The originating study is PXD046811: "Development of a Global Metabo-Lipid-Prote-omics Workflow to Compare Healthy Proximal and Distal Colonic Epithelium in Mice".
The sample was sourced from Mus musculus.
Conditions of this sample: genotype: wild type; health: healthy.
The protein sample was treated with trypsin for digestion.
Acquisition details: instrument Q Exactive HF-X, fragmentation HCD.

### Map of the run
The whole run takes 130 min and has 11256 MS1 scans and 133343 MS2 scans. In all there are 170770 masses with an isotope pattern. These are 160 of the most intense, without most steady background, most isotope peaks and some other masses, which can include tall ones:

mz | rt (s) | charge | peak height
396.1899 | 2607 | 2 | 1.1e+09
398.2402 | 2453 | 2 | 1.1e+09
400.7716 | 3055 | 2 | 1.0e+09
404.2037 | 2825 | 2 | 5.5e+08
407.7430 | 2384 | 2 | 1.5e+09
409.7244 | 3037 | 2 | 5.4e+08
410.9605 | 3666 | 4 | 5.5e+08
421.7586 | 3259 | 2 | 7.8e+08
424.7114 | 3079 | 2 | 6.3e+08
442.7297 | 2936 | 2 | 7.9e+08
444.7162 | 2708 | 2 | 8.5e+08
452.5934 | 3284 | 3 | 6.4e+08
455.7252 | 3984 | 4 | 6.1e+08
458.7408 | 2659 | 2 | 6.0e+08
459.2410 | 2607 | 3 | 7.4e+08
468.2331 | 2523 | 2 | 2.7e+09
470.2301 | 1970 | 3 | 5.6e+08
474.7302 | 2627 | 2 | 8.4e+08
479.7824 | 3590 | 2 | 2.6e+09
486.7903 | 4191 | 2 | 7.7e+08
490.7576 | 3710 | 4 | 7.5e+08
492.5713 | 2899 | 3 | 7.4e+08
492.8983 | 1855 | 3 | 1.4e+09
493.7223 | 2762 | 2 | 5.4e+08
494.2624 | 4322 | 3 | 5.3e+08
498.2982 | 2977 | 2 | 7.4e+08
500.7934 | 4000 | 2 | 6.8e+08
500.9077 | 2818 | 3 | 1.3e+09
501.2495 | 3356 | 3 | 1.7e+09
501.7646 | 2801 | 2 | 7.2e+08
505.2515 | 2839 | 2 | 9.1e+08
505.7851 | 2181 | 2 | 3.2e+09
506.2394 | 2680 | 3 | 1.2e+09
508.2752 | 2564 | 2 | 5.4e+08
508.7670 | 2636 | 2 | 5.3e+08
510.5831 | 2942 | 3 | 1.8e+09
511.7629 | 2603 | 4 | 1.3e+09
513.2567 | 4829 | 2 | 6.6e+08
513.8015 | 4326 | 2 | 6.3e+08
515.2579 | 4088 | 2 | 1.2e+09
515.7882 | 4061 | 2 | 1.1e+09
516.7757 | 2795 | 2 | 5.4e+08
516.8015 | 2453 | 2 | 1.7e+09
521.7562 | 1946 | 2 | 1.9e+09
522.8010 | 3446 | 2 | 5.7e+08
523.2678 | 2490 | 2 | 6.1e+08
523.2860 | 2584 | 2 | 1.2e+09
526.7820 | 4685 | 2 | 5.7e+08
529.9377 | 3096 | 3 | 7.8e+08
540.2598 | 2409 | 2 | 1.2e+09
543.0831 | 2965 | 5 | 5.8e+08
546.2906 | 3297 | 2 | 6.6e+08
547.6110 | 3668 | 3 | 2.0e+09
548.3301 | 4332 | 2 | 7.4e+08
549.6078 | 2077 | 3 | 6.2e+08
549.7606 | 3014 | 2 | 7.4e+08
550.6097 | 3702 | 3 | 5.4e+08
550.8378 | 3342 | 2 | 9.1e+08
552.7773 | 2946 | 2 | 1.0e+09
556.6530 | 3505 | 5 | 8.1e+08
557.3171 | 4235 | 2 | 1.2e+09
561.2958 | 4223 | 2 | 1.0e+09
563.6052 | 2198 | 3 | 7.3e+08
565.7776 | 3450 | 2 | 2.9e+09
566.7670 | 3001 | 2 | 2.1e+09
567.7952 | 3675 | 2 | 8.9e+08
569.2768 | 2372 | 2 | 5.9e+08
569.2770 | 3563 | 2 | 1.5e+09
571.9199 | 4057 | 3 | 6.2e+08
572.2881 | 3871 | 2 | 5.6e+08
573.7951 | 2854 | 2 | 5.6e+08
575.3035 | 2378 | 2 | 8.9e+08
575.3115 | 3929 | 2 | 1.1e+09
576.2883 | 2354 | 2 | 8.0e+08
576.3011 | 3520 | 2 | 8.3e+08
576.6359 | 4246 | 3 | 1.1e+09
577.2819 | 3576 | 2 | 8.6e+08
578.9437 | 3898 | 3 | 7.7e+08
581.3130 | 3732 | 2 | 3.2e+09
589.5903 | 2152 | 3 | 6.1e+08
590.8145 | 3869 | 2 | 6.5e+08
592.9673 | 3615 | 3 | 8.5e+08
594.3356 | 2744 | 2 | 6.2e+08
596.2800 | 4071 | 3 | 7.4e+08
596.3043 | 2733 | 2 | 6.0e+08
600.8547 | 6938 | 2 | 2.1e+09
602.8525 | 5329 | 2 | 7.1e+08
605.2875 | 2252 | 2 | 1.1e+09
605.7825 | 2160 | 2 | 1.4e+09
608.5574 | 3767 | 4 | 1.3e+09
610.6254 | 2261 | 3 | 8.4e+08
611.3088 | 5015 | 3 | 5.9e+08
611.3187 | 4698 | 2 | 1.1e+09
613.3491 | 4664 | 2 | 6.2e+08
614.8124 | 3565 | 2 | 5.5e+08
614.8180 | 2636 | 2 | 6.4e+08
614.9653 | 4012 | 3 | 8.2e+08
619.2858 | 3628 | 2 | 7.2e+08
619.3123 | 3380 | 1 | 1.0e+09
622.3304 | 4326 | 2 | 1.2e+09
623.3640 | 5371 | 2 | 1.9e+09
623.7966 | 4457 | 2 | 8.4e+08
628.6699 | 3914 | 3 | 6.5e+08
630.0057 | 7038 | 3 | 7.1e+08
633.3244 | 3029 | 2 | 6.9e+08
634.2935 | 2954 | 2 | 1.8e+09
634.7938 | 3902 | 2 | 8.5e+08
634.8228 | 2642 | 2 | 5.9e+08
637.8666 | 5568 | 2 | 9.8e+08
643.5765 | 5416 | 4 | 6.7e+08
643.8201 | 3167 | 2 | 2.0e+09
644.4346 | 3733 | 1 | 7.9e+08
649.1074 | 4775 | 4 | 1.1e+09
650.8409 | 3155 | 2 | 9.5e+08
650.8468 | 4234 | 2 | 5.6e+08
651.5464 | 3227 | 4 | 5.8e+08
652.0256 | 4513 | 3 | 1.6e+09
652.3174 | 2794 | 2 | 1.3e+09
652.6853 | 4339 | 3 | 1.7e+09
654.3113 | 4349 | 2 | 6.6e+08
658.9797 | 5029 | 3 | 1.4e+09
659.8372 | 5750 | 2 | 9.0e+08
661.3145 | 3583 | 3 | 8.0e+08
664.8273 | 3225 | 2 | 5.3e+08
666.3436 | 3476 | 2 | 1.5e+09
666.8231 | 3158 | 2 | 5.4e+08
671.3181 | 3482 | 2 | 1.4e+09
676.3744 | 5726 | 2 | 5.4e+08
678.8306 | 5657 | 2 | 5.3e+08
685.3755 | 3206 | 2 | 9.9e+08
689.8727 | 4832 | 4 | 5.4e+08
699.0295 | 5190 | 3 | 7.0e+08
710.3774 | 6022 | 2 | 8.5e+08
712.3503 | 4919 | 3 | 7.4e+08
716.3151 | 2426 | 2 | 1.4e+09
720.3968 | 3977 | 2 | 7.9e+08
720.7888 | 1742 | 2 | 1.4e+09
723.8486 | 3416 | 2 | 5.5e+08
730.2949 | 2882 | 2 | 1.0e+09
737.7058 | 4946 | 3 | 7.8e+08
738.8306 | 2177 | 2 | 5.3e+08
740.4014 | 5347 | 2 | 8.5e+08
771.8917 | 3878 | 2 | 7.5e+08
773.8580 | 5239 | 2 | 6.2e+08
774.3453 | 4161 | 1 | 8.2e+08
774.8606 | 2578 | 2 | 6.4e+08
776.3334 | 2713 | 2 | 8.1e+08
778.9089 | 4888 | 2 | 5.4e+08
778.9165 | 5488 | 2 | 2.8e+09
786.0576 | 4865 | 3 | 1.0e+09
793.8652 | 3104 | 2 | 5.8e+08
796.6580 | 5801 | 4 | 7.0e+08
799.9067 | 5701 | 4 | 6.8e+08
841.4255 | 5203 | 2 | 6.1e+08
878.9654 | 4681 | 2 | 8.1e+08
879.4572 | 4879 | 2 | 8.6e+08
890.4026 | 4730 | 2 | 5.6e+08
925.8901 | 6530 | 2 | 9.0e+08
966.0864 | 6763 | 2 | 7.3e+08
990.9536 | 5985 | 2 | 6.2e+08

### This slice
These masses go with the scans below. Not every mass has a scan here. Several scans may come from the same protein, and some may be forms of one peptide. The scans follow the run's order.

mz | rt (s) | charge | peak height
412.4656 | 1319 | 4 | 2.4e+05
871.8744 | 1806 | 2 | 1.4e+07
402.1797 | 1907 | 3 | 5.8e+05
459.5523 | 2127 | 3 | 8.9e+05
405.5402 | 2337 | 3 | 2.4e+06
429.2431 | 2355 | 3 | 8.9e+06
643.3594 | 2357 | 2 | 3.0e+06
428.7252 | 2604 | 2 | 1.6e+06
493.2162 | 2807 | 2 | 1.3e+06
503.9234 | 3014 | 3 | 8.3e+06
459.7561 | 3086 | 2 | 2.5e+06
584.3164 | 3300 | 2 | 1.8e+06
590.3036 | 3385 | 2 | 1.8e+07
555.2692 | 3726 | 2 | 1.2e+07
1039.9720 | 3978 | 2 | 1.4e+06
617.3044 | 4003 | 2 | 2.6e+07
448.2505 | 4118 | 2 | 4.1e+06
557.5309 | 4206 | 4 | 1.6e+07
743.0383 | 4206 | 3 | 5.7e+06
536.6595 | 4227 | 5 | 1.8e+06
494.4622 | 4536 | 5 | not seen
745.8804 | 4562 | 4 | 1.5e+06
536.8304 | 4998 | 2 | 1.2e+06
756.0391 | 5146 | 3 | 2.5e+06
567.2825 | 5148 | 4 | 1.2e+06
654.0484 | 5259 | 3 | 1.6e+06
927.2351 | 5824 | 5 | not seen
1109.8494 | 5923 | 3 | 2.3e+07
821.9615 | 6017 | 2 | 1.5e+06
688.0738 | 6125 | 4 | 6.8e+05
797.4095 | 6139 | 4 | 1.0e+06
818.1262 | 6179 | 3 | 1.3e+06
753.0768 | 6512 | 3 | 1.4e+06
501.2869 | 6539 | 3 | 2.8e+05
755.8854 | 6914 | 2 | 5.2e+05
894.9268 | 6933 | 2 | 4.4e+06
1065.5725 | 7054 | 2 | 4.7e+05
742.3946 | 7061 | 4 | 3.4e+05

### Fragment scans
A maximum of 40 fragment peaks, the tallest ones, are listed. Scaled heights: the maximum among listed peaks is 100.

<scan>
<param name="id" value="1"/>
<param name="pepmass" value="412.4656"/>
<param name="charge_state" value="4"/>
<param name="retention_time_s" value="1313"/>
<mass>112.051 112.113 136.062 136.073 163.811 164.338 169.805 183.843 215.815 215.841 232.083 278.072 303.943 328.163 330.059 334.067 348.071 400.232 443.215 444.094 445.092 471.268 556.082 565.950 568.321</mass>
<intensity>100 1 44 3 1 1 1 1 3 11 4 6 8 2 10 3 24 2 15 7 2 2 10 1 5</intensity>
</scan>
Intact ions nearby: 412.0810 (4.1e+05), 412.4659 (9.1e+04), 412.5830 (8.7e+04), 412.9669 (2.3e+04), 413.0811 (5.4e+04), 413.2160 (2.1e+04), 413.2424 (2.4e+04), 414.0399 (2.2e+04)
Candidate: HAHHHPPAPPPAAGPR
Conf.: 90%
Source protein: Krueppel-like factor 5 (Klf5, Q9Z0Z7)
Identified fragments:
y4: 400.232
y5: 471.268
y6: 568.321
b8++: 443.215
b9+++: 328.163

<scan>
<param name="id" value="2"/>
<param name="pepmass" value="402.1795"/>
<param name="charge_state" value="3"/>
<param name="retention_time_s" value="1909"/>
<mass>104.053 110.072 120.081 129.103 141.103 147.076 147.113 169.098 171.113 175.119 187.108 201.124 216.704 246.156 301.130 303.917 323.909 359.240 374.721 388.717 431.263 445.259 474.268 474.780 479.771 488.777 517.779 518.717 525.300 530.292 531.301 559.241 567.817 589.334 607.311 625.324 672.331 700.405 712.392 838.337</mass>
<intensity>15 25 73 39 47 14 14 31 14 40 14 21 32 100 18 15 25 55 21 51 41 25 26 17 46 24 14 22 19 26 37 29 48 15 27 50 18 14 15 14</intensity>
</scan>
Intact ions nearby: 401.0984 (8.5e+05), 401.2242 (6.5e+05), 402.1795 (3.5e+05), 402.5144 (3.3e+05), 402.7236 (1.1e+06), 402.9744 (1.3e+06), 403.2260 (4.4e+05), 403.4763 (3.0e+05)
Candidate: PAPTC[+57.0215]FSC[+57.0215]HK
Conf.: 90%
Source protein: Cytoplasmic tRNA 2-thiolation protein 1 (Ctu1, Q99J10)
Identified fragments:
y1: 147.113
y6: 838.337
y8++: 518.717
b2: 169.098
y1-H2O: 129.103
a2: 141.103
H immonium: 110.072
F immonium: 120.081

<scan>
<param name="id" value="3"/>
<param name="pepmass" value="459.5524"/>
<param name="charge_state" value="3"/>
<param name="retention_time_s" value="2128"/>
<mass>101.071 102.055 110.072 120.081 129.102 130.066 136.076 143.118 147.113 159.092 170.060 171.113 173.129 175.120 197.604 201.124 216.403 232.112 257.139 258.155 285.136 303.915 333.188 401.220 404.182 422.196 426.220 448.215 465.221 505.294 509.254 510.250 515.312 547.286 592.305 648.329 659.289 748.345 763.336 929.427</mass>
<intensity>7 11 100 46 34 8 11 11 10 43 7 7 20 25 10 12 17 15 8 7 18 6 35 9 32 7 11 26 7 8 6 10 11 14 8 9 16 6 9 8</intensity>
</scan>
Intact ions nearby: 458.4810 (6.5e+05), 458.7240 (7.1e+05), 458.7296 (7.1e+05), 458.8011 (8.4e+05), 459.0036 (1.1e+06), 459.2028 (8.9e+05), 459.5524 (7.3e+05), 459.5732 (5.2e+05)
Candidate: FNSVSSYSDSRK
Conf.: 90%
Source protein: Nitric oxide synthase 1 (Nos1, Q9Z0J4)
Identified fragments:
y1: 147.113
y5: 592.305
y8: 929.427
y8++: 465.221
b4: 448.215
y1-H2O: 129.102
F immonium: 120.081
Y immonium: 136.076

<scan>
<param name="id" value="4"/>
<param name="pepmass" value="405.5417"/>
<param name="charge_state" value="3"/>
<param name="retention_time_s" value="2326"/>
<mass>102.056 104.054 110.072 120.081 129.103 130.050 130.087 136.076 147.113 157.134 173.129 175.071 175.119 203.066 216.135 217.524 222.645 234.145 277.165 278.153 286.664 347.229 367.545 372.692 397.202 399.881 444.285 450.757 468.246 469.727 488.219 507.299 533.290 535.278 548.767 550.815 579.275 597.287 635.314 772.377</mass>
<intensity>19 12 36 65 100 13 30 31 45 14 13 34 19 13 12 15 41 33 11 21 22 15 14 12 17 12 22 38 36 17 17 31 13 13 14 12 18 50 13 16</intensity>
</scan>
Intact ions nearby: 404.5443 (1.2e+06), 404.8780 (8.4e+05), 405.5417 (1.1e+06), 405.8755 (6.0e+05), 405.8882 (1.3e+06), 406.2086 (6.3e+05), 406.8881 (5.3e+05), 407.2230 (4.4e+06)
Candidate: QKM[+15.9949]TLESFSK
Conf.: 90%
Source protein: Glutathione S-transferase omega-1 (Gsto1, O09131)
Identified fragments:
y1: 147.113
y2: 234.145
y4: 468.246
y5: 597.287
y1-H2O: 129.103
y1-NH3: 130.087
y2-H2O: 216.135
y5-H2O: 579.275
y7-H2O++: 397.202
b4-NH3: 488.219
E immonium: 102.056
M immonium: 104.054
F immonium: 120.081
Further peaks fit a co-eluting peptide: DSIYRHPSLK (3+, m/z 405.89): b2 203.066, y3 347.229, y4 444.285, b5 635.314, b6 772.377

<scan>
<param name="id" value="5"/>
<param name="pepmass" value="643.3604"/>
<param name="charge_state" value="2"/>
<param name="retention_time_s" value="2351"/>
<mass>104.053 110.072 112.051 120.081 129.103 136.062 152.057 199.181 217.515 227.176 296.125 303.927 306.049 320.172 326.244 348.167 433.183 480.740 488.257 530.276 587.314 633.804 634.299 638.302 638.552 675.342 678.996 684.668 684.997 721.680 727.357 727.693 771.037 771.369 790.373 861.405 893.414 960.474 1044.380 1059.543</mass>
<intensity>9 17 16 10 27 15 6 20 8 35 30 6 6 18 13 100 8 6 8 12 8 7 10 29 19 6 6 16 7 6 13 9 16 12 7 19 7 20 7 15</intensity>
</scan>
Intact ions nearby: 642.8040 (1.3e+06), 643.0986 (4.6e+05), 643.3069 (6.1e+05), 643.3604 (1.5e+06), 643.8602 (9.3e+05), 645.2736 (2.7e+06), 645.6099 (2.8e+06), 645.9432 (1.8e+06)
Candidate: ILVVADNNKDGK
Conf.: 90%
Source protein: Plastin-1 (Pls1, Q3V0K9)
Identified fragments:
y6: 675.342
y7: 790.373
y8: 861.405
y9: 960.474
y9++: 480.740
y10: 1059.543
y10++: 530.276
b2: 227.176
b3: 326.244
y1-H2O: 129.103
a2: 199.181

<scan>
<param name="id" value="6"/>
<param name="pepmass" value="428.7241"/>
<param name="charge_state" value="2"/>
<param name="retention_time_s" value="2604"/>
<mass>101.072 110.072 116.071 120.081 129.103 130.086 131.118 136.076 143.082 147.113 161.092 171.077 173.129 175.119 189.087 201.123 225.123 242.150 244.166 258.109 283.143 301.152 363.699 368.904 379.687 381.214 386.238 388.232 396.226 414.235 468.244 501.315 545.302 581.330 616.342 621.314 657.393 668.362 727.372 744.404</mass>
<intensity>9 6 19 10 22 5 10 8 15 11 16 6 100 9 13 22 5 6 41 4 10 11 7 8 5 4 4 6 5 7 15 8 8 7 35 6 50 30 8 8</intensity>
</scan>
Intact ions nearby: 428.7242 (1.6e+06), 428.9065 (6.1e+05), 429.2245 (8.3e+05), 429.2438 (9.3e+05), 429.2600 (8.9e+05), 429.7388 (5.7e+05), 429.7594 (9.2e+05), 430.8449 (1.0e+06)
Candidate: STSISSFK
Conf.: 99%
Source protein: Plastin-1 (Pls1, Q3V0K9)
Identified fragments:
y1: 147.113
y3: 381.214
y4: 468.244
y5: 581.330
y6: 668.362
b2: 189.087
y1-H2O: 129.103
y1-NH3: 130.086
b2-H2O: 171.077
b3-H2O: 258.109
a2: 161.092
F immonium: 120.081

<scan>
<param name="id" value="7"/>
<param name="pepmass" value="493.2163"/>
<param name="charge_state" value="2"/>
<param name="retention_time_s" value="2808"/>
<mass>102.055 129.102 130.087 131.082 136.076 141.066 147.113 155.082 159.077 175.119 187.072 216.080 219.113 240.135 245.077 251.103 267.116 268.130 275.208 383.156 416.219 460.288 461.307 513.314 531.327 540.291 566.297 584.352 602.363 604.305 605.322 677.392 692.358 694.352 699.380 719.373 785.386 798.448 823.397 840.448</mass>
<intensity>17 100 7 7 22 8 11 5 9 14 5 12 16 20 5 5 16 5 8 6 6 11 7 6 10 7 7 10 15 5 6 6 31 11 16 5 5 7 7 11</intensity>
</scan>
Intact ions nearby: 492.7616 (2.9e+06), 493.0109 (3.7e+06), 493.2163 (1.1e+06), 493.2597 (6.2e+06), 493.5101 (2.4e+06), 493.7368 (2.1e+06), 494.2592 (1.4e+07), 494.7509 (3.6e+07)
Candidate: C[+57.0215]MQYLDR
Conf.: 90%
Source protein: Vacuolar protein sorting-associated protein 4A (Vps4a, Q8VEJ9)
Identified fragments:
y1: 175.119
y4: 566.297
y5: 694.352
Y immonium: 136.076

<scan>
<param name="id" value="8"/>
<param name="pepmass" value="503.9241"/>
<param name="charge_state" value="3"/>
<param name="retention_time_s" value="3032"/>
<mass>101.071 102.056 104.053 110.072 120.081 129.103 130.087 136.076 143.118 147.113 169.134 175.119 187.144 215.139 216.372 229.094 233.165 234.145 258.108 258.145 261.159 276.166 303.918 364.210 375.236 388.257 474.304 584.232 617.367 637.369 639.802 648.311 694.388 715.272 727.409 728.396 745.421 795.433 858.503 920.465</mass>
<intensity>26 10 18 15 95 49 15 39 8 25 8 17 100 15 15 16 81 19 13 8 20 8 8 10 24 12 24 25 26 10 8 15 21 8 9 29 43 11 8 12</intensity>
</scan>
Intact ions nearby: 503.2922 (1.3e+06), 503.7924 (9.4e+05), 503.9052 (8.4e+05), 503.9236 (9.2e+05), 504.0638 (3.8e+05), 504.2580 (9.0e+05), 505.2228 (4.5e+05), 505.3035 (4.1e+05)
Candidate: TINNFSQDIKDSK
Conf.: 90%
Source protein: Plastin-1 (Pls1, Q3V0K9)
Identified fragments:
y1: 147.113
y2: 234.145
y8: 920.465
y11++: 648.311
b2: 215.139
y1-H2O: 129.103
y1-NH3: 130.087
y11-NH3++: 639.802
a2: 187.144
Q immonium: 101.071
F immonium: 120.081
Further peaks fit a co-eluting peptide: HTDTEMTGYVVTR (3+, m/z 503.91): y1 175.119, y2 276.166, y3 375.236, y4 474.304, b5 584.232, y5 637.369, y6 694.388, b6 715.272, y7 795.433

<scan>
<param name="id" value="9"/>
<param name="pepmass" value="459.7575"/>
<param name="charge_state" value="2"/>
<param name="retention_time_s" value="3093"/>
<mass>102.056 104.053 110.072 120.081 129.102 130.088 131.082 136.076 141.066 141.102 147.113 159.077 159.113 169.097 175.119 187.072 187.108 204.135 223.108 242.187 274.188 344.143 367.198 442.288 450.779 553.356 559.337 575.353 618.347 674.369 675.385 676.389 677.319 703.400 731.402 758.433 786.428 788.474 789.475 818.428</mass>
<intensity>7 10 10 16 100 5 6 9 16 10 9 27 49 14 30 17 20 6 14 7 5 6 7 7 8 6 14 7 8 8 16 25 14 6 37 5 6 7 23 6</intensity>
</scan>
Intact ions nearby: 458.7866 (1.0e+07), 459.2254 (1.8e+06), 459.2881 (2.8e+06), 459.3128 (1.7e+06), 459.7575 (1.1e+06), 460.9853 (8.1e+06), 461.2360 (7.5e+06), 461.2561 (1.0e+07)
Candidate: LKFYYGK
Conf.: 95%
Source protein: Lipid droplet-associated hydrolase (Ldah, A0AAR0Q0P9)
Identified fragments:
y1: 147.113
y2: 204.135
y3: 367.198
b2: 242.187
y1-H2O: 129.102
y1-NH3: 130.088
y2-NH3: 187.108
F immonium: 120.081
Y immonium: 136.076

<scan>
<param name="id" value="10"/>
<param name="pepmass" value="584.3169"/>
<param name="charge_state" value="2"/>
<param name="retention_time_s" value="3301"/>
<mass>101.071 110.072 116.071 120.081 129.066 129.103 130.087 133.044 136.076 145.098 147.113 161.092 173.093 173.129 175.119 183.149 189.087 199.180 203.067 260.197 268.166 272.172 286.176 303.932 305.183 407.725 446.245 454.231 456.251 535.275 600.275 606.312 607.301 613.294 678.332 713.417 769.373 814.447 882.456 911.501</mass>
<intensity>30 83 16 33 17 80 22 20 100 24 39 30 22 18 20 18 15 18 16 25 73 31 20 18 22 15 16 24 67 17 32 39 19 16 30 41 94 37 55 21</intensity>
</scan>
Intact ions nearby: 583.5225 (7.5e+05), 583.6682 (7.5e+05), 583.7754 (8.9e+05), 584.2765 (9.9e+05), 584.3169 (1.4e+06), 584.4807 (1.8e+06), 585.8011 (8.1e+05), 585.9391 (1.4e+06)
Candidate: ATILYATETGK
Conf.: 99%
Source protein: Nitric oxide synthase 1 (Nos1, Q9Z0J4)
Identified fragments:
y1: 147.113
y3: 305.183
y5: 535.275
y6: 606.312
y7: 769.373
y8: 882.456
b2: 173.093
b3: 286.176
y1-H2O: 129.103
y1-NH3: 130.087
b3-H2O: 268.166
a2: 145.098
Y immonium: 136.076

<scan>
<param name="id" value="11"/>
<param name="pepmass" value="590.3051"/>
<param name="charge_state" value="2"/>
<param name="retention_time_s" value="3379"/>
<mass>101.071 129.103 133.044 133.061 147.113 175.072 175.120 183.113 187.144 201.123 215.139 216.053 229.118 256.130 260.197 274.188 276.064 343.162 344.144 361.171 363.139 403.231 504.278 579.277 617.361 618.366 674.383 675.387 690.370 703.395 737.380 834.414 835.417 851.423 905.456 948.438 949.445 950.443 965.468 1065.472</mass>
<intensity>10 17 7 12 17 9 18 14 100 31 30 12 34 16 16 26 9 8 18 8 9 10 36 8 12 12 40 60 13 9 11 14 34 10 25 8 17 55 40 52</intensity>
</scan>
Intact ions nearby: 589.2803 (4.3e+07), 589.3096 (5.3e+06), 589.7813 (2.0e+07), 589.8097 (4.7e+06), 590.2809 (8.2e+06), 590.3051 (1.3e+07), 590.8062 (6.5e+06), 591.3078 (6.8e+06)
Candidate: TINNFSQDIK
Conf.: 99%
Source protein: Plastin-1 (Pls1, Q3V0K9)
Identified fragments:
y1: 147.113
y2: 260.197
y6: 737.380
y7: 851.423
y8: 965.468
b2: 215.139
y1-H2O: 129.103
y8-NH3: 948.438
a2: 187.144
Q immonium: 101.071
Further peaks fit a co-eluting peptide: LDDC[+57.0215]GLTEVR (2+, m/z 589.28): y1 175.120, b2 229.118, y2 274.188, b3 344.144, y3 403.231, y4 504.278, y5 617.361, y6 674.383, y7 834.414, y8 949.445

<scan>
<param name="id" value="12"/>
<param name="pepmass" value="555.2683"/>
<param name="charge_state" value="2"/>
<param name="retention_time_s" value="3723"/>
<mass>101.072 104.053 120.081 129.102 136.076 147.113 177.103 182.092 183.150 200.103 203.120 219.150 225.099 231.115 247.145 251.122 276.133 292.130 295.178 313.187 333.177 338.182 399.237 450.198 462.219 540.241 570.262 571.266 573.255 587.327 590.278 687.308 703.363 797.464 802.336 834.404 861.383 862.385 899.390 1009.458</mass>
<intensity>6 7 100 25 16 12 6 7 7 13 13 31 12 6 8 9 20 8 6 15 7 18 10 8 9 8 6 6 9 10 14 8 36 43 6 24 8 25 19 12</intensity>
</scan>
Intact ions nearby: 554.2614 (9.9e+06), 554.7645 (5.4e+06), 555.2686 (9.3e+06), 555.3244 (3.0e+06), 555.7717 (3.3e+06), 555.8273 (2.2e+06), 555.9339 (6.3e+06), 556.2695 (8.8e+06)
Candidate: AGFMLQEADK
Conf.: 99%
Source protein: Plastin-1 (Pls1, Q3V0K9)
Identified fragments:
y1: 147.113
y3: 333.177
y4: 462.219
y5: 590.278
y6: 703.363
y7: 834.404
b3: 276.133
y1-H2O: 129.102
y5-NH3: 573.255
a2: 101.072
M immonium: 104.053
F immonium: 120.081

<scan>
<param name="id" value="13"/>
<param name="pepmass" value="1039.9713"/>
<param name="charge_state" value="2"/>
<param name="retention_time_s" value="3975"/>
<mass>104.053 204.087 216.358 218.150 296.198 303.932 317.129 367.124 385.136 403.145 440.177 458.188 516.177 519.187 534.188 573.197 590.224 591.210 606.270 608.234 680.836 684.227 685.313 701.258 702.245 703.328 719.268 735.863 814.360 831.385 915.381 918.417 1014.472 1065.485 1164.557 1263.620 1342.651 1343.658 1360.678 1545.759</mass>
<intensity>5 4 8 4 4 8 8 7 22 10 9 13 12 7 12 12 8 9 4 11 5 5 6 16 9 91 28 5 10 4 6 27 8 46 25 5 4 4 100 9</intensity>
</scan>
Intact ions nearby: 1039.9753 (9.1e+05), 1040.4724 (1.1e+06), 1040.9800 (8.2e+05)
Candidate: EASDMGQPVVFSQPGSDEAK
Conf.: 99%
Source protein: Iron-sulfur cluster transfer protein NUBPL (Nubpl, Q9CWD8)
Identified fragments:
y2: 218.150
y6: 606.270
y7: 703.328
y8: 831.385
y9: 918.417
y10: 1065.485
y11: 1164.557
y12: 1263.620
y13: 1360.678
y13++: 680.836
y15: 1545.759
b4: 403.145
b5: 534.188
b6: 591.210
b7: 719.268
b9: 915.381
y7-H2O: 685.313
y8-NH3: 814.360
y13-H2O: 1342.651
y13-NH3: 1343.658
y14-H2O++: 735.863
b4-H2O: 385.136
b5-H2O: 516.177
b6-H2O: 573.197
b7-H2O: 701.258
b7-NH3: 702.245
internal PVV: 296.198
internal MGQ: 317.129
M immonium: 104.053

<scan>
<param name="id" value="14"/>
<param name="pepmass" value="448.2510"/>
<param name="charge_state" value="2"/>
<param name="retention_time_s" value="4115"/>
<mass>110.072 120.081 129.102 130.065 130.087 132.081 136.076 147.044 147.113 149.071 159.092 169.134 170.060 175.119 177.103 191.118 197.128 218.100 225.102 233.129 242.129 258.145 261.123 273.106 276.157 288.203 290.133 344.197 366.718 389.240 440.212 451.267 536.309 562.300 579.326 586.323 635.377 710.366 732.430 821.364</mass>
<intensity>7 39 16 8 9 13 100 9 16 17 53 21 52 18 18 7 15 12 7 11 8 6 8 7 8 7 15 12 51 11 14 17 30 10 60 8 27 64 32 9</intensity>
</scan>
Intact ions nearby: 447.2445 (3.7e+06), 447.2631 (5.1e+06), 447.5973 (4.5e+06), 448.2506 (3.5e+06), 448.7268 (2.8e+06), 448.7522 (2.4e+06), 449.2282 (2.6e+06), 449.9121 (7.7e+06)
Candidate: YPVFLEK
Conf.: 99%
Source protein: 26S proteasome non-ATPase regulatory subunit 5 (Psmd5, Q8BJY1)
Identified fragments:
y1: 147.113
y2: 276.157
y3: 389.240
y4: 536.309
y5: 635.377
y6: 732.430
y6++: 366.718
b2: 261.123
y1-H2O: 129.102
y1-NH3: 130.087
y2-H2O: 258.145
a2: 233.129
internal PV-CO: 169.134
internal PV: 197.128
internal PVF: 344.197
internal PVFLE: 586.323
F immonium: 120.081
Y immonium: 136.076

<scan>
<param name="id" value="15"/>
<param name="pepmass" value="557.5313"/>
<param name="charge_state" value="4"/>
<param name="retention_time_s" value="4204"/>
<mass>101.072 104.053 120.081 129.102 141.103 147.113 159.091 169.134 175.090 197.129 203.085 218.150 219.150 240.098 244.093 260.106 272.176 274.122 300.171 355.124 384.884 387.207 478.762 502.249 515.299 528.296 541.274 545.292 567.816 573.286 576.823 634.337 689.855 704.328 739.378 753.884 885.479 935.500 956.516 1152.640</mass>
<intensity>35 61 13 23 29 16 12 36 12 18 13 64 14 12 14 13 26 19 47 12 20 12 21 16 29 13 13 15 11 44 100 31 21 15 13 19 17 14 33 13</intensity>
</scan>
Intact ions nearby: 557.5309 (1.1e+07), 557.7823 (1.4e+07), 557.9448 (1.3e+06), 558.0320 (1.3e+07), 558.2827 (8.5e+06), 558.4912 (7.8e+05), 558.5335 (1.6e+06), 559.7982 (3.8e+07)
Candidate: LWMAAMQQDPVASSHKIDAK
Conf.: 99%
Source protein: Glutathione S-transferase omega-1 (Gsto1, O09131)
Identified fragments:
y1: 147.113
y2: 218.150
y8: 885.479
y9: 956.516
y9++: 478.762
y10++: 528.296
y11: 1152.640
y11++: 576.823
y11+++: 384.884
y12++: 634.337
b2: 300.171
b4: 502.249
b5: 573.286
b6: 704.328
y1-H2O: 129.102
y11-H2O++: 567.816
y13-NH3++: 689.855
y14-NH3++: 753.884
a2: 272.176
a5: 545.292
internal PV-CO: 169.134
internal MA-CO: 175.090
internal PV: 197.129
internal MA: 203.085
internal QD: 244.093
internal MQ: 260.106
internal MAA: 274.122
Q immonium: 101.072
M immonium: 104.053
W immonium: 159.091

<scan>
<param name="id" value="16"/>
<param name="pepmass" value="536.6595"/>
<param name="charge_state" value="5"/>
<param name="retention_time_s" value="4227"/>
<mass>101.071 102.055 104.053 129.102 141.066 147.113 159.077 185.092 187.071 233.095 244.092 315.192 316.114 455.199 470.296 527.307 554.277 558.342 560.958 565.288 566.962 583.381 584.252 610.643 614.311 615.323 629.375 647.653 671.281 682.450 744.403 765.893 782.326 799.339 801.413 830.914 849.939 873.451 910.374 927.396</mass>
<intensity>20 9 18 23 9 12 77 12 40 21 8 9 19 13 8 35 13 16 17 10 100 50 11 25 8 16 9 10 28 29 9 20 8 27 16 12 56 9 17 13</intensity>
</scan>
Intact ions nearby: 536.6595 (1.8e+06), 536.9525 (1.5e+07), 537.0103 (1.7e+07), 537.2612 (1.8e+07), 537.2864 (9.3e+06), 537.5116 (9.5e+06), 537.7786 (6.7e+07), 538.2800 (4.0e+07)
Candidate: EGEM[+15.9949]QQQRPPTIMKLPC[+57.0215]FGSNSK
Conf.: 20%
Not ruled out: C[+57.0215]ISGEHISDQGLVVNDC[+57.0215]HAEIVAR, 15%; something unlisted, 65%
More than one peptide fits the precursor and some of the fragments.
Identified fragments, assuming the first:
y1: 147.113
y7: 799.339
b2: 187.071
b3: 316.114
y1-H2O: 129.102
y7-NH3: 782.326
a1: 102.055
a2: 159.077
Q immonium: 101.071
M immonium: 104.053
Further peaks fit a co-eluting peptide: DAEMPATEKDLAEDAPWKK (4+, m/z 537.01): y4 558.342, y5 629.375, y6 744.403, y7 873.451

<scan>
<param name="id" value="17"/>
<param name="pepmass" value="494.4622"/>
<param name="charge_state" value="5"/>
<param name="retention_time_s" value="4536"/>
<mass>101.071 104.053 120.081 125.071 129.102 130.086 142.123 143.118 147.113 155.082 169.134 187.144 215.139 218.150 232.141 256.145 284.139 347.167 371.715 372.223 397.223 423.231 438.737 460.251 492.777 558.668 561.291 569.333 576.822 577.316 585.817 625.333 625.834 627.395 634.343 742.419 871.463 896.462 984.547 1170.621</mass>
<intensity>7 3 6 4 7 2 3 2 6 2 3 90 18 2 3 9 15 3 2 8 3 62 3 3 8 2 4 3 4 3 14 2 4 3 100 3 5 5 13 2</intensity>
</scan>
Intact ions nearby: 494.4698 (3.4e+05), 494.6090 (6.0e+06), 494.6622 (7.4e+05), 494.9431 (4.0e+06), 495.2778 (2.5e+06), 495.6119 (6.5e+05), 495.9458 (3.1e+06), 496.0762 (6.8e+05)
Compared with scan 15, this peptide measures about 241.18 Da heavier. Shared peaks include that scan's y1, y2, y11++ and y12++.
Candidate: LKLWMAAMQQDPVASSHKIDAK
Conf.: 60%
Not ruled out: something unlisted, 40%
Source protein: Glutathione S-transferase omega-1 (Gsto1, O09131), if the peptide is right
Identified fragments:
y1: 147.113
y2: 218.150
y11++: 576.822
y12++: 634.343
y12+++: 423.231
b6++: 372.223
y1-H2O: 129.102
y1-NH3: 130.086
y12-H2O++: 625.333
y12-NH3++: 625.834
b3-H2O++: 169.134
Q immonium: 101.071
M immonium: 104.053

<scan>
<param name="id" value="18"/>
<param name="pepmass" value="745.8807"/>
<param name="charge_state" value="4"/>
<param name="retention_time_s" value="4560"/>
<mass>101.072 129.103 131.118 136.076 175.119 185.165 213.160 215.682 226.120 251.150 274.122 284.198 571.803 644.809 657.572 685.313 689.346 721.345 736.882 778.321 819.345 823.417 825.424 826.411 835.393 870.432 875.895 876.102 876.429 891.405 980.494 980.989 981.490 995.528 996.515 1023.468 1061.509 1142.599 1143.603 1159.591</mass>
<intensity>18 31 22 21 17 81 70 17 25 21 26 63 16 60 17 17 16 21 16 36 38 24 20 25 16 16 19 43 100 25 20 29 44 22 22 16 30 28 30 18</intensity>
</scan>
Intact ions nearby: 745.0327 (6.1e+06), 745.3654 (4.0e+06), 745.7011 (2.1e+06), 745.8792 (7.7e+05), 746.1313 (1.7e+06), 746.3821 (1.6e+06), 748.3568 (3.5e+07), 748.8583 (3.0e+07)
Candidate: VLAAPQEESNAQKIEDVYGLNGQIEHK
Conf.: 60%
Not ruled out: something unlisted, 40%
Source protein: Lipid droplet-associated hydrolase (Ldah, A0AAR0Q0P9), if the peptide is right
Identified fragments:
y7: 825.424
y9: 995.528
y23+++: 876.102
b2: 213.160
b3: 284.198
y1-H2O: 129.103
a2: 185.165
Q immonium: 101.072
Y immonium: 136.076
y23+++ iso1: 876.429

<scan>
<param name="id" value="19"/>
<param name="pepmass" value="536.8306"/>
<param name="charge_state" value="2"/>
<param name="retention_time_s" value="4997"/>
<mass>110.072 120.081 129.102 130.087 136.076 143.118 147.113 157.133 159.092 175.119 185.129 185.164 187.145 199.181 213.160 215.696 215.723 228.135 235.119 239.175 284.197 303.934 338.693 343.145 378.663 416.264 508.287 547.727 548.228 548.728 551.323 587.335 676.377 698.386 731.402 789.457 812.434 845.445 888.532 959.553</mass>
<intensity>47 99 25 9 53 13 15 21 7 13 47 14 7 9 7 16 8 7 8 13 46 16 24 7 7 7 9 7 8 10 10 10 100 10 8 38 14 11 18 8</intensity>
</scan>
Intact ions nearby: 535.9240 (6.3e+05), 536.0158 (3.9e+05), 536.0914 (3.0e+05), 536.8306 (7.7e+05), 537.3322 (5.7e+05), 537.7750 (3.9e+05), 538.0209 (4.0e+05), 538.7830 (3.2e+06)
Candidate: LAVLPYQLR
Conf.: 99%
Source protein: RNA-binding protein NOB1 (Nob1, Q8BW10)
Identified fragments:
y1: 175.119
y3: 416.264
y5: 676.377
y5++: 338.693
y6: 789.457
y7: 888.532
b2: 185.129
b3: 284.197
a2: 157.133
internal VL-CO: 185.164
internal VL: 213.160
Y immonium: 136.076

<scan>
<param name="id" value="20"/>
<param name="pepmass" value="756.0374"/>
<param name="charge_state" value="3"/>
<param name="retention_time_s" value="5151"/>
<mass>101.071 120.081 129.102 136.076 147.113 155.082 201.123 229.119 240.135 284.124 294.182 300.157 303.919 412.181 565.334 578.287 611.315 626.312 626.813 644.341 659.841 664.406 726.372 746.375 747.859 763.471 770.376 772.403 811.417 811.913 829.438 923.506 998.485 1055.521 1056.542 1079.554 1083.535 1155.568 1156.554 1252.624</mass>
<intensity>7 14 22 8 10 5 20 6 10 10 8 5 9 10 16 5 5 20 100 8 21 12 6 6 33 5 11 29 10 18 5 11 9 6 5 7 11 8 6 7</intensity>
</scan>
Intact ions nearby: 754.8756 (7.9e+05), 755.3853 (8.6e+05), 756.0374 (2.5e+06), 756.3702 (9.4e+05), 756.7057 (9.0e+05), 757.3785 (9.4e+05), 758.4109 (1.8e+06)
Candidate: KLC[+57.0215]ELQPGEQC[+57.0215]C[+57.0215]VVGTLFK
Conf.: 99%
Source protein: DNA polymerase delta subunit 2 (Pold2, O35654)
Identified fragments:
y1: 147.113
y2: 294.182
y5: 565.334
y6: 664.406
y7: 763.471
y8: 923.506
y9: 1083.535
y13++: 747.859
b5: 644.341
b6: 772.403
b9: 1055.521
y1-H2O: 129.102
internal PGE: 284.124
internal QPGE: 412.181
Q immonium: 101.071
F immonium: 120.081

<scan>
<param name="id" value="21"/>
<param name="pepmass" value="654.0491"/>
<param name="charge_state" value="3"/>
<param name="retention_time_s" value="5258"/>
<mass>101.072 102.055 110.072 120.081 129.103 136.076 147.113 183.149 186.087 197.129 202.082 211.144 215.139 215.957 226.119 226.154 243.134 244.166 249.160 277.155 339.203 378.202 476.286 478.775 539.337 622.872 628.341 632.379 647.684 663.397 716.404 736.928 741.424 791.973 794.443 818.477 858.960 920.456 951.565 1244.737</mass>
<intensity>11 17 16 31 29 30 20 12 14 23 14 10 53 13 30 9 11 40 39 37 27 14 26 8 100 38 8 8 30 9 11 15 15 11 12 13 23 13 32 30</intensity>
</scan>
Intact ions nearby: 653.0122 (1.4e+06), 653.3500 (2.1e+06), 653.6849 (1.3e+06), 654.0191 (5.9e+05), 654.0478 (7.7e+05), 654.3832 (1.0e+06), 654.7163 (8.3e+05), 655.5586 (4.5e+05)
Candidate: YLTPQLPPVPIISEHKK
Conf.: 90%
Source protein: Krueppel-like factor 5 (Klf5, Q9Z0Z7)
Identified fragments:
y1: 147.113
y5: 628.341
y6: 741.424
y8: 951.565
y8++: 476.286
y11: 1244.737
y11++: 622.872
y14++: 791.973
b2: 277.155
b3: 378.202
b6: 716.404
y1-H2O: 129.103
a2: 249.160
internal PQL: 339.203
internal PQLPPV: 632.379
Q immonium: 101.072
E immonium: 102.055
H immonium: 110.072
Y immonium: 136.076

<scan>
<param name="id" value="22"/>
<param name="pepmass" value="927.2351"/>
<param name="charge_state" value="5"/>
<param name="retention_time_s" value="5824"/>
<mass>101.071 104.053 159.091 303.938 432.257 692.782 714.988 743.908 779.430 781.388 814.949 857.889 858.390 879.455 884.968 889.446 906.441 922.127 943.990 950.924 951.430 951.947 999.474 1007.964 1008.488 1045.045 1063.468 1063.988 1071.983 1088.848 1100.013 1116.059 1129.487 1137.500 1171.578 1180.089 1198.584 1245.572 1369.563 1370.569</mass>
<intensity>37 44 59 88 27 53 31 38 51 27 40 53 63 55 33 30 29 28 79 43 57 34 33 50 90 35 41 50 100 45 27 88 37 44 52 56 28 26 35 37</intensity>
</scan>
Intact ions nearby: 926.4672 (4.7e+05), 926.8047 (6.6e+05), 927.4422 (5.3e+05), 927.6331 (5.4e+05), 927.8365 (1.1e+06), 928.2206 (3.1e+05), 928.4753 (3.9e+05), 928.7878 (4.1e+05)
Candidate: QREEQLVSFDSHEEWNQMQSQEEEAAITEQDLELIKER
Conf.: 90%
Source protein: Syntaxin-12 (Stx12, Q9ER00)
Identified fragments:
y3: 432.257
y12++: 743.908
y13++: 779.430
y14++: 814.949
y16++: 943.990
y19++: 1116.059
y20++: 1180.089
b14++: 857.889
b15++: 950.924
b17++: 1071.983
b17+++: 714.988
b18++: 1137.500
y20-NH3++: 1171.578
b17-NH3++: 1063.468
a1: 101.071
M immonium: 104.053
W immonium: 159.091
b14++ iso1: 858.390
b15++ iso1: 951.430

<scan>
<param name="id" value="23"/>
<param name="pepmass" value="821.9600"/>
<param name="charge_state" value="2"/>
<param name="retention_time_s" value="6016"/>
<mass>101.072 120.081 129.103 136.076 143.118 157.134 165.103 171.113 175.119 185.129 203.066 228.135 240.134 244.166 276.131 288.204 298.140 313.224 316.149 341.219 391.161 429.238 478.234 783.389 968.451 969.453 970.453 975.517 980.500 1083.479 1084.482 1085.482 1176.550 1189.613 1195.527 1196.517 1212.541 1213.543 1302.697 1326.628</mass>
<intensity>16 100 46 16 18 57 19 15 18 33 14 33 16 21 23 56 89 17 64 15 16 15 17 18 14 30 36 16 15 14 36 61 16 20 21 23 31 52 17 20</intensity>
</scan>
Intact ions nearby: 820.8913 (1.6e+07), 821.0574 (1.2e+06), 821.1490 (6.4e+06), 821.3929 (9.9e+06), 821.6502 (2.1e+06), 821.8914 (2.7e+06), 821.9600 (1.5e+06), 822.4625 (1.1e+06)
Candidate: AVGLLDVDVYGPSIPK
Conf.: 90%
Source protein: Iron-sulfur cluster transfer protein NUBPL (Nubpl, Q9CWD8)
Identified fragments:
y2: 244.166
y9: 975.517
y11: 1189.613
y12: 1302.697
b2: 171.113
b3: 228.135
b4: 341.219
y1-H2O: 129.103
a2: 143.118
a4: 313.224
Y immonium: 136.076
Further peaks fit a co-eluting peptide: DSLLQDGEFTMDLR (2+, m/z 820.38): y1 175.119, b2 203.066, y2 288.204, b3 316.149, b4 429.238, y8 968.451, y9 1083.479

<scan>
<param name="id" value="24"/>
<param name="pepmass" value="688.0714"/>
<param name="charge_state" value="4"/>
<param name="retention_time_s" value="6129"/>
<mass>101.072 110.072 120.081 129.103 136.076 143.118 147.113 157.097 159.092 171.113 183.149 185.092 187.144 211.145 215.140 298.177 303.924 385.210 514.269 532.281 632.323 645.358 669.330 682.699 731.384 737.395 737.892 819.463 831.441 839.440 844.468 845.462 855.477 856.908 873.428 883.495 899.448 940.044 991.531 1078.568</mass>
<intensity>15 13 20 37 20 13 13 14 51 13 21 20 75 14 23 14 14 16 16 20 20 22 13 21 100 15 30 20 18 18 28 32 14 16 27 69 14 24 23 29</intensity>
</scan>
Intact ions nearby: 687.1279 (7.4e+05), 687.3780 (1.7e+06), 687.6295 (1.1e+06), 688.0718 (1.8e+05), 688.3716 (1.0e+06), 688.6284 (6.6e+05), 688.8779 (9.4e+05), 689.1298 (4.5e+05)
Candidate: MEKLEGYWGEAQSLC[+57.0215]QAVDEHLR
Conf.: 60%
Not ruled out: something unlisted, 40%
Source protein: Neurabin-2 (Ppp1r9b, Q6R891), if the peptide is right
Identified fragments:
y5: 669.330
y7: 839.440
y15++: 856.908
y22+++: 873.428
Q immonium: 101.072
H immonium: 110.072
Y immonium: 136.076
W immonium: 159.092

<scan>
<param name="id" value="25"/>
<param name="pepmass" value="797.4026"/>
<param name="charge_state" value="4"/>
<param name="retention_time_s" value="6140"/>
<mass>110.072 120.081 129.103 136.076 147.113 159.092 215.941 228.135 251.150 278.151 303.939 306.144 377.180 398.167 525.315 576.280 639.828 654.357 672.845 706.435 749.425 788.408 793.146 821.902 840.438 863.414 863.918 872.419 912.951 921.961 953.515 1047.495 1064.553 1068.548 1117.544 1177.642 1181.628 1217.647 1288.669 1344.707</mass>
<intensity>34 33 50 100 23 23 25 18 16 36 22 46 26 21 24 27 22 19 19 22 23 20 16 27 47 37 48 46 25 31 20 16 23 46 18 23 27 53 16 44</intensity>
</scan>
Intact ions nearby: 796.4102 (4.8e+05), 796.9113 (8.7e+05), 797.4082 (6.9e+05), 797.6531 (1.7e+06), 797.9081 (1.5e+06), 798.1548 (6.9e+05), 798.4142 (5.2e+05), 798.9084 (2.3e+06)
Candidate: KGLSSYLHTYQYSNTVYLDLWEHLQK
Conf.: 90%
Source protein: Aminopeptidase N (Anpep, P97449)
Identified fragments:
y1: 147.113
y4: 525.315
y5: 654.357
y6: 840.438
y7: 953.515
y8: 1068.548
y9: 1181.628
y10: 1344.707
y10++: 672.845
b7: 749.425
b11++: 639.828
b14++: 821.902
b15++: 872.419
b16++: 921.961
b19++: 1117.544
y1-H2O: 129.103
b5-H2O++: 228.135
b15-H2O++: 863.414
b15-NH3++: 863.918
b16-H2O++: 912.951
p-NH3++++: 793.146
internal LH: 251.150
H immonium: 110.072
Y immonium: 136.076
W immonium: 159.092

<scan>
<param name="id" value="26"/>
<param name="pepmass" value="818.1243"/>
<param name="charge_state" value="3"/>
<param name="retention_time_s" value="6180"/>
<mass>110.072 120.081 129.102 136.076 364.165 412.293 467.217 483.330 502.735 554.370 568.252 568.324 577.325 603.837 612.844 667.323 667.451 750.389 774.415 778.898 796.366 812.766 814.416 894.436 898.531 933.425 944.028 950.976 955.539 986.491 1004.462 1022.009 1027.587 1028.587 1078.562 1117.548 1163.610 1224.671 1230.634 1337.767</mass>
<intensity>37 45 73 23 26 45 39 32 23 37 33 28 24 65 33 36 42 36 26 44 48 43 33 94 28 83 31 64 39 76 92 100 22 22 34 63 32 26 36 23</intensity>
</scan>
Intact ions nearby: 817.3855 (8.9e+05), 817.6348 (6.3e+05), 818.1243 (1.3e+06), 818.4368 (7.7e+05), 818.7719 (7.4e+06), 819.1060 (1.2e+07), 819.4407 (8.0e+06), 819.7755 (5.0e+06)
Candidate: KVSLVLEQMQPLGALAGQAELTR
Conf.: 60%
Not ruled out: something unlisted, 40%
Source protein: Isoform 2 of Cingulin (Cgn, P59242-2), if the peptide is right
Identified fragments:
y7: 774.415
b9: 1028.587
Further peaks fit a co-eluting peptide: KGLIAAIC[+57.0215]AGPTALLAHEVGFGC[+57.0215]K (3+, m/z 818.77): y3 364.165, b4 412.293, b5 483.330, b6 554.370, y5 568.252, y6 667.323, b7 667.451, y7 796.366, y8 933.425, b10 955.539, y9 1004.462, y10 1117.548, b13 1224.671, y11 1230.634, b14 1337.767

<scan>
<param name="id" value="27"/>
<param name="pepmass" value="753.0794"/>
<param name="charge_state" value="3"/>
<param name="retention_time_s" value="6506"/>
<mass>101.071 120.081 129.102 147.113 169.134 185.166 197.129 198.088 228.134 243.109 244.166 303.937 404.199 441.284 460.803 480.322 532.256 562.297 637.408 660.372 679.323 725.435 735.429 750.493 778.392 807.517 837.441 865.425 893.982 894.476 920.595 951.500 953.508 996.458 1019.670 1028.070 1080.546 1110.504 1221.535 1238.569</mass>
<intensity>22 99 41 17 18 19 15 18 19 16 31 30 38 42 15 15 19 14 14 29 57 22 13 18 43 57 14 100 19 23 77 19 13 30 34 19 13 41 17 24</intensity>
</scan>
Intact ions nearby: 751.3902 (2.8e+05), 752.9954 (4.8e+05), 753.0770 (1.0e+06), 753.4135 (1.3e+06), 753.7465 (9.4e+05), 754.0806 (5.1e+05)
Candidate: KVNVPVLGLVQNMSVFQC[+57.0215]PK
Conf.: 99%
Source protein: Iron-sulfur cluster transfer protein NUBPL (Nubpl, Q9CWD8)
Identified fragments:
y1: 147.113
y2: 244.166
y3: 404.199
y4: 532.256
y5: 679.323
y6: 778.392
y7: 865.425
y8: 996.458
y9: 1110.504
y10: 1238.569
b4: 441.284
b6: 637.408
b7: 750.493
b8: 807.517
b9: 920.595
b9++: 460.803
b10: 1019.670
y1-H2O: 129.102
y10-NH3: 1221.535
internal VP-CO: 169.134
internal VP: 197.129
internal VQ: 228.134
internal QN: 243.109
internal PVLGL: 480.322
Q immonium: 101.071
F immonium: 120.081

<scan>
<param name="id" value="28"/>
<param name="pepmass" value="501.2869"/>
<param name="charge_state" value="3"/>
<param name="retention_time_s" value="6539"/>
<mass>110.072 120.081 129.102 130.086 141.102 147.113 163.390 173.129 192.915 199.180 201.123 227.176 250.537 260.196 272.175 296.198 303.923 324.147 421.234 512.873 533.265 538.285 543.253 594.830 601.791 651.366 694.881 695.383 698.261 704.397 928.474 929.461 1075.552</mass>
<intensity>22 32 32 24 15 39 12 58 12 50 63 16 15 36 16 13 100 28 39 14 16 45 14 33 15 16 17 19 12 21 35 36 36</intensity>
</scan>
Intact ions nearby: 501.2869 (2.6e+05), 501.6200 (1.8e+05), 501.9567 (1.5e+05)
Candidate: LSLIFSHMLAEIK
Conf.: 50%
Not ruled out: LSLIFSHMLAELK, 50%
Leucine and isoleucine cannot be told apart here.
Source protein: E3 ubiquitin-protein ligase CBL (Cbl, P22682) (or a close relative)
Identified fragments, assuming the first:
y1: 147.113
y2: 260.196
y6: 704.397
y7++: 421.234
y8: 928.474
y9: 1075.552
y9++: 538.285
y10++: 594.830
y11++: 651.366
y12++: 694.881
b2: 201.123
y1-H2O: 129.102
y1-NH3: 130.086
b3-H2O: 296.198
a2: 173.129
internal LI-CO: 199.180
internal LI: 227.176
H immonium: 110.072
F immonium: 120.081
y12++ iso1: 695.383

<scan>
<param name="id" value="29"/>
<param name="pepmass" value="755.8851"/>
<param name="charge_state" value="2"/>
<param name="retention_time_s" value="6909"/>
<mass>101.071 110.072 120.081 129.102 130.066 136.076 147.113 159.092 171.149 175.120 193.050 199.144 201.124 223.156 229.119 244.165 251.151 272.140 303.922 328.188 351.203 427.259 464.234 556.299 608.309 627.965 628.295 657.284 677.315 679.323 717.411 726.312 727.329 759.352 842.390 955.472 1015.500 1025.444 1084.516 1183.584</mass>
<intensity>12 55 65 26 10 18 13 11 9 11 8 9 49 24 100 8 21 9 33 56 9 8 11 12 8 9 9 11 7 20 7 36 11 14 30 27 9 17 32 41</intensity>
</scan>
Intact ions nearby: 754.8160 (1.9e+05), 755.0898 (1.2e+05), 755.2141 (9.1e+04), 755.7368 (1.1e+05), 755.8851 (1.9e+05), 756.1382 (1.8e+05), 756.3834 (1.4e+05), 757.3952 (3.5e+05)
Candidate: DLVVELYSQWMK
Conf.: 99%
Source protein: Aminopeptidase N (Anpep, P97449)
Identified fragments:
y1: 147.113
y3: 464.234
y5: 679.323
y6: 842.390
y7: 955.472
y8: 1084.516
y9: 1183.584
b2: 229.119
b3: 328.188
b4: 427.259
b5: 556.299
y1-H2O: 129.102
a2: 201.124
internal VV-CO: 171.149
internal VV: 199.144
Q immonium: 101.071
Y immonium: 136.076
W immonium: 159.092

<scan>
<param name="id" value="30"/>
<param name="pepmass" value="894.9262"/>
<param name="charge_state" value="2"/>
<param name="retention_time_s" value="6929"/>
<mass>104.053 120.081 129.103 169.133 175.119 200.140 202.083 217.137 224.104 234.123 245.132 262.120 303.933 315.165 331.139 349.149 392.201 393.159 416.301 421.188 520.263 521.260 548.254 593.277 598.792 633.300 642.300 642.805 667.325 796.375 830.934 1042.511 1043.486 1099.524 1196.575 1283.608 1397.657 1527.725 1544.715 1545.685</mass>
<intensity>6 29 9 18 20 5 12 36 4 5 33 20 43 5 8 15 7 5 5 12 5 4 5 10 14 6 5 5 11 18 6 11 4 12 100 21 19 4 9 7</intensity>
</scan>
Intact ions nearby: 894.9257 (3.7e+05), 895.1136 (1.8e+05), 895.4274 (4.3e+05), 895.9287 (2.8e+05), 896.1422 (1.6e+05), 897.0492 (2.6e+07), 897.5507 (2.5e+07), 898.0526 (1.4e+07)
Candidate: LMFNSPGFVEFVMDR
Conf.: 99%
Source protein: 26S proteasome non-ATPase regulatory subunit 5 (Psmd5, Q8BJY1)
Identified fragments:
y1: 175.119
y3: 421.188
y4: 520.263
y5: 667.325
y6: 796.375
y8: 1042.511
y9: 1099.524
y10: 1196.575
y10++: 598.792
y11: 1283.608
y11++: 642.300
y12: 1397.657
y13: 1544.715
b2: 245.132
b3: 392.201
b5: 593.277
y11-H2O++: 633.300
a2: 217.137
internal NS: 202.083
internal FN-CO: 234.123
internal FN: 262.120
internal FNS-H2O: 331.139
internal FNS: 349.149
internal MFN: 393.159
M immonium: 104.053
F immonium: 120.081
y11++ iso1: 642.805

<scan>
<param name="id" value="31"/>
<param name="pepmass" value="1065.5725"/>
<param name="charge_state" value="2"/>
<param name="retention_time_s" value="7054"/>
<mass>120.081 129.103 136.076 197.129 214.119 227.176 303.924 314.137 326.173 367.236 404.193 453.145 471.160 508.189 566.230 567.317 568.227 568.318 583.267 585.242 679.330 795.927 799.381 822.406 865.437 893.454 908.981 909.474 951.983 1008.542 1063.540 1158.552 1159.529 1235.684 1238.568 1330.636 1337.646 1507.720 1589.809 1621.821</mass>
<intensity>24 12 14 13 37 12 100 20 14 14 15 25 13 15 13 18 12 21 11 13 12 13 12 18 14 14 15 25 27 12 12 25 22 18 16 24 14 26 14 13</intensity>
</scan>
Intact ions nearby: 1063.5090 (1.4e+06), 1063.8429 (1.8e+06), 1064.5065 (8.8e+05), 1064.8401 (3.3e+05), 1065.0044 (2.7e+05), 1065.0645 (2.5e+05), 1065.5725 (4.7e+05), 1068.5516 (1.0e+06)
Candidate: VNVPVLGLVQNMSVFQC[+57.0215]PK isolated at M+1
Conf.: 90%
Source protein: Iron-sulfur cluster transfer protein NUBPL (Nubpl, Q9CWD8)
Identified fragments:
y3: 404.193
y5: 679.330
y7: 865.437
y10: 1238.568
y11: 1337.646
y13: 1507.720
y16++: 908.981
b2: 214.119
y1-H2O: 129.103
internal PVLG: 367.236
F immonium: 120.081

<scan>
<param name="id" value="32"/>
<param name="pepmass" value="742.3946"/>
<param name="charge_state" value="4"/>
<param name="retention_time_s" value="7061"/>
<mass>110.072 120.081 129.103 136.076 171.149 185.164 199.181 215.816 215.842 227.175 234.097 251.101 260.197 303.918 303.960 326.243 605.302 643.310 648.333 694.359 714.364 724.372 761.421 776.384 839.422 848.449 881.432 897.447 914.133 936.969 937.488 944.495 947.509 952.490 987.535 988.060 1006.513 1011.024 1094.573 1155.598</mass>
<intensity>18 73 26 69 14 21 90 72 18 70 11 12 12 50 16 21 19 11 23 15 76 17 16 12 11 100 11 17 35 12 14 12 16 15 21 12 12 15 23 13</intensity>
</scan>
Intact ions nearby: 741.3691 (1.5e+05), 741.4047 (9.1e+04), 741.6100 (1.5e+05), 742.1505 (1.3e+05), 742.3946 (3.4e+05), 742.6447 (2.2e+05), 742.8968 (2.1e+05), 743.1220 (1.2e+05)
Candidate: ILVVADNNKDGKISFEEFVSLMQELK
Conf.: 90%
Source protein: Plastin-1 (Pls1, Q3V0K9)
Identified fragments:
y2: 260.197
y5: 648.333
y6: 761.421
y7: 848.449
y8: 947.509
y9: 1094.573
y24+++: 914.133
b2: 227.175
b3: 326.243
y1-H2O: 129.103
a2: 199.181
F immonium: 120.081

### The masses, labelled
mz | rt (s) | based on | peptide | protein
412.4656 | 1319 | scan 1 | HAHHHPPAPPPAAGPR | Klf5
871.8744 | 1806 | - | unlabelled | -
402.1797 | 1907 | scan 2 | PAPTC[+57.0215]FSC[+57.0215]HK | Ctu1
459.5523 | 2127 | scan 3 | FNSVSSYSDSRK | Nos1
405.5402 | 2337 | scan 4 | QKM[+15.9949]TLESFSK | Gsto1
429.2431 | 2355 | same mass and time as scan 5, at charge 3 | ILVVADNNKDGK | Pls1
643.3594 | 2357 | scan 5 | ILVVADNNKDGK | Pls1
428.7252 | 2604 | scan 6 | STSISSFK | Pls1
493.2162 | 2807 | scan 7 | C[+57.0215]MQYLDR | Vps4a
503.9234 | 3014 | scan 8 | TINNFSQDIKDSK | Pls1
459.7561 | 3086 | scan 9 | LKFYYGK | Ldah
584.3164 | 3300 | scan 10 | ATILYATETGK | Nos1
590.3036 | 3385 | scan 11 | TINNFSQDIK | Pls1
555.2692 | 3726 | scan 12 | AGFMLQEADK | Pls1
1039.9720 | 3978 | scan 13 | EASDMGQPVVFSQPGSDEAK | Nubpl
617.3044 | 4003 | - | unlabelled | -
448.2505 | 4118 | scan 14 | YPVFLEK | Psmd5
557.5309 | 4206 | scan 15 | LWMAAMQQDPVASSHKIDAK | Gsto1
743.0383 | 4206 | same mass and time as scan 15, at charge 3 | LWMAAMQQDPVASSHKIDAK | Gsto1
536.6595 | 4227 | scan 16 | EGEM[+15.9949]QQQRPPTIMKLPC[+57.0215]FGSNSK (only a guess) | -
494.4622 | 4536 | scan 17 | LKLWMAAMQQDPVASSHKIDAK (uncertain) | Gsto1, if the peptide is right
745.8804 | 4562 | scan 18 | VLAAPQEESNAQKIEDVYGLNGQIEHK (uncertain) | Ldah, if the peptide is right
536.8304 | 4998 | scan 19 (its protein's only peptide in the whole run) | LAVLPYQLR | Nob1 (rests on one peptide)
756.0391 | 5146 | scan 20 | KLC[+57.0215]ELQPGEQC[+57.0215]C[+57.0215]VVGTLFK | Pold2
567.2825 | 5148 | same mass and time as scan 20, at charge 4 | KLC[+57.0215]ELQPGEQC[+57.0215]C[+57.0215]VVGTLFK | Pold2
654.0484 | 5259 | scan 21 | YLTPQLPPVPIISEHKK | Klf5
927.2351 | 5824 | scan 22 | QREEQLVSFDSHEEWNQMQSQEEEAAITEQDLELIKER | Stx12
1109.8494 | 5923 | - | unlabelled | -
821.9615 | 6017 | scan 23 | AVGLLDVDVYGPSIPK | Nubpl
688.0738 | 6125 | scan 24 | MEKLEGYWGEAQSLC[+57.0215]QAVDEHLR (uncertain) | Ppp1r9b, if the peptide is right
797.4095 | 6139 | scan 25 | KGLSSYLHTYQYSNTVYLDLWEHLQK | Anpep
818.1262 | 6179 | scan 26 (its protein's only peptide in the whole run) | KVSLVLEQMQPLGALAGQAELTR (uncertain) | Cgn, if the peptide is right (rests on one peptide)
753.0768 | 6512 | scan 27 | KVNVPVLGLVQNMSVFQC[+57.0215]PK | Nubpl
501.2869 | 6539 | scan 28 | LSLIFSHMLAEIK (I or L uncertain) | Cbl (or a close relative)
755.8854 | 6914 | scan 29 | DLVVELYSQWMK | Anpep
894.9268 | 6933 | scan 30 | LMFNSPGFVEFVMDR | Psmd5
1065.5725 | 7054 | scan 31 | VNVPVLGLVQNMSVFQC[+57.0215]PK isolated at M+1 | Nubpl
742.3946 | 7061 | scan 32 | ILVVADNNKDGKISFEEFVSLMQELK | Pls1

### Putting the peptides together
- Scans 1 and 21: 2 peptides of Krueppel-like factor 5 (Klf5, Q9Z0Z7). These scans cover residues 53-68 and 84-100 of its 446 residues.
- Scans 3 and 10: 2 peptides of Nitric oxide synthase 1 (Nos1, Q9Z0J4). These scans cover residues 755-765 and 845-856 of its 1429 residues.
- Scans 4 and 15: 2 peptides of Glutathione S-transferase omega-1 (Gsto1, O09131). These scans cover residues 113-122 and 200-219 of its 240 residues. Scan 17 may belong here too.
- Scans 5, 6, 8, 11, 12 and 32: 6 peptides of Plastin-1 (Pls1, Q3V0K9). These scans cover residues 59-84, 287-299, 336-345 and 537-544 of its 630 residues.
- Scans 13, 23, 27 and 31: 4 peptides of Iron-sulfur cluster transfer protein NUBPL (Nubpl, Q9CWD8). These scans cover residues 100-115, 227-246 and 282-301 of its 319 residues.
- Scans 14 and 30: 2 peptides of 26S proteasome non-ATPase regulatory subunit 5 (Psmd5, Q8BJY1). These scans cover residues 293-299 and 430-444 of its 504 residues.
- Scans 25 and 29: 2 peptides of Aminopeptidase N (Anpep, P97449). These scans cover residues 497-522 and 769-780 of its 966 residues.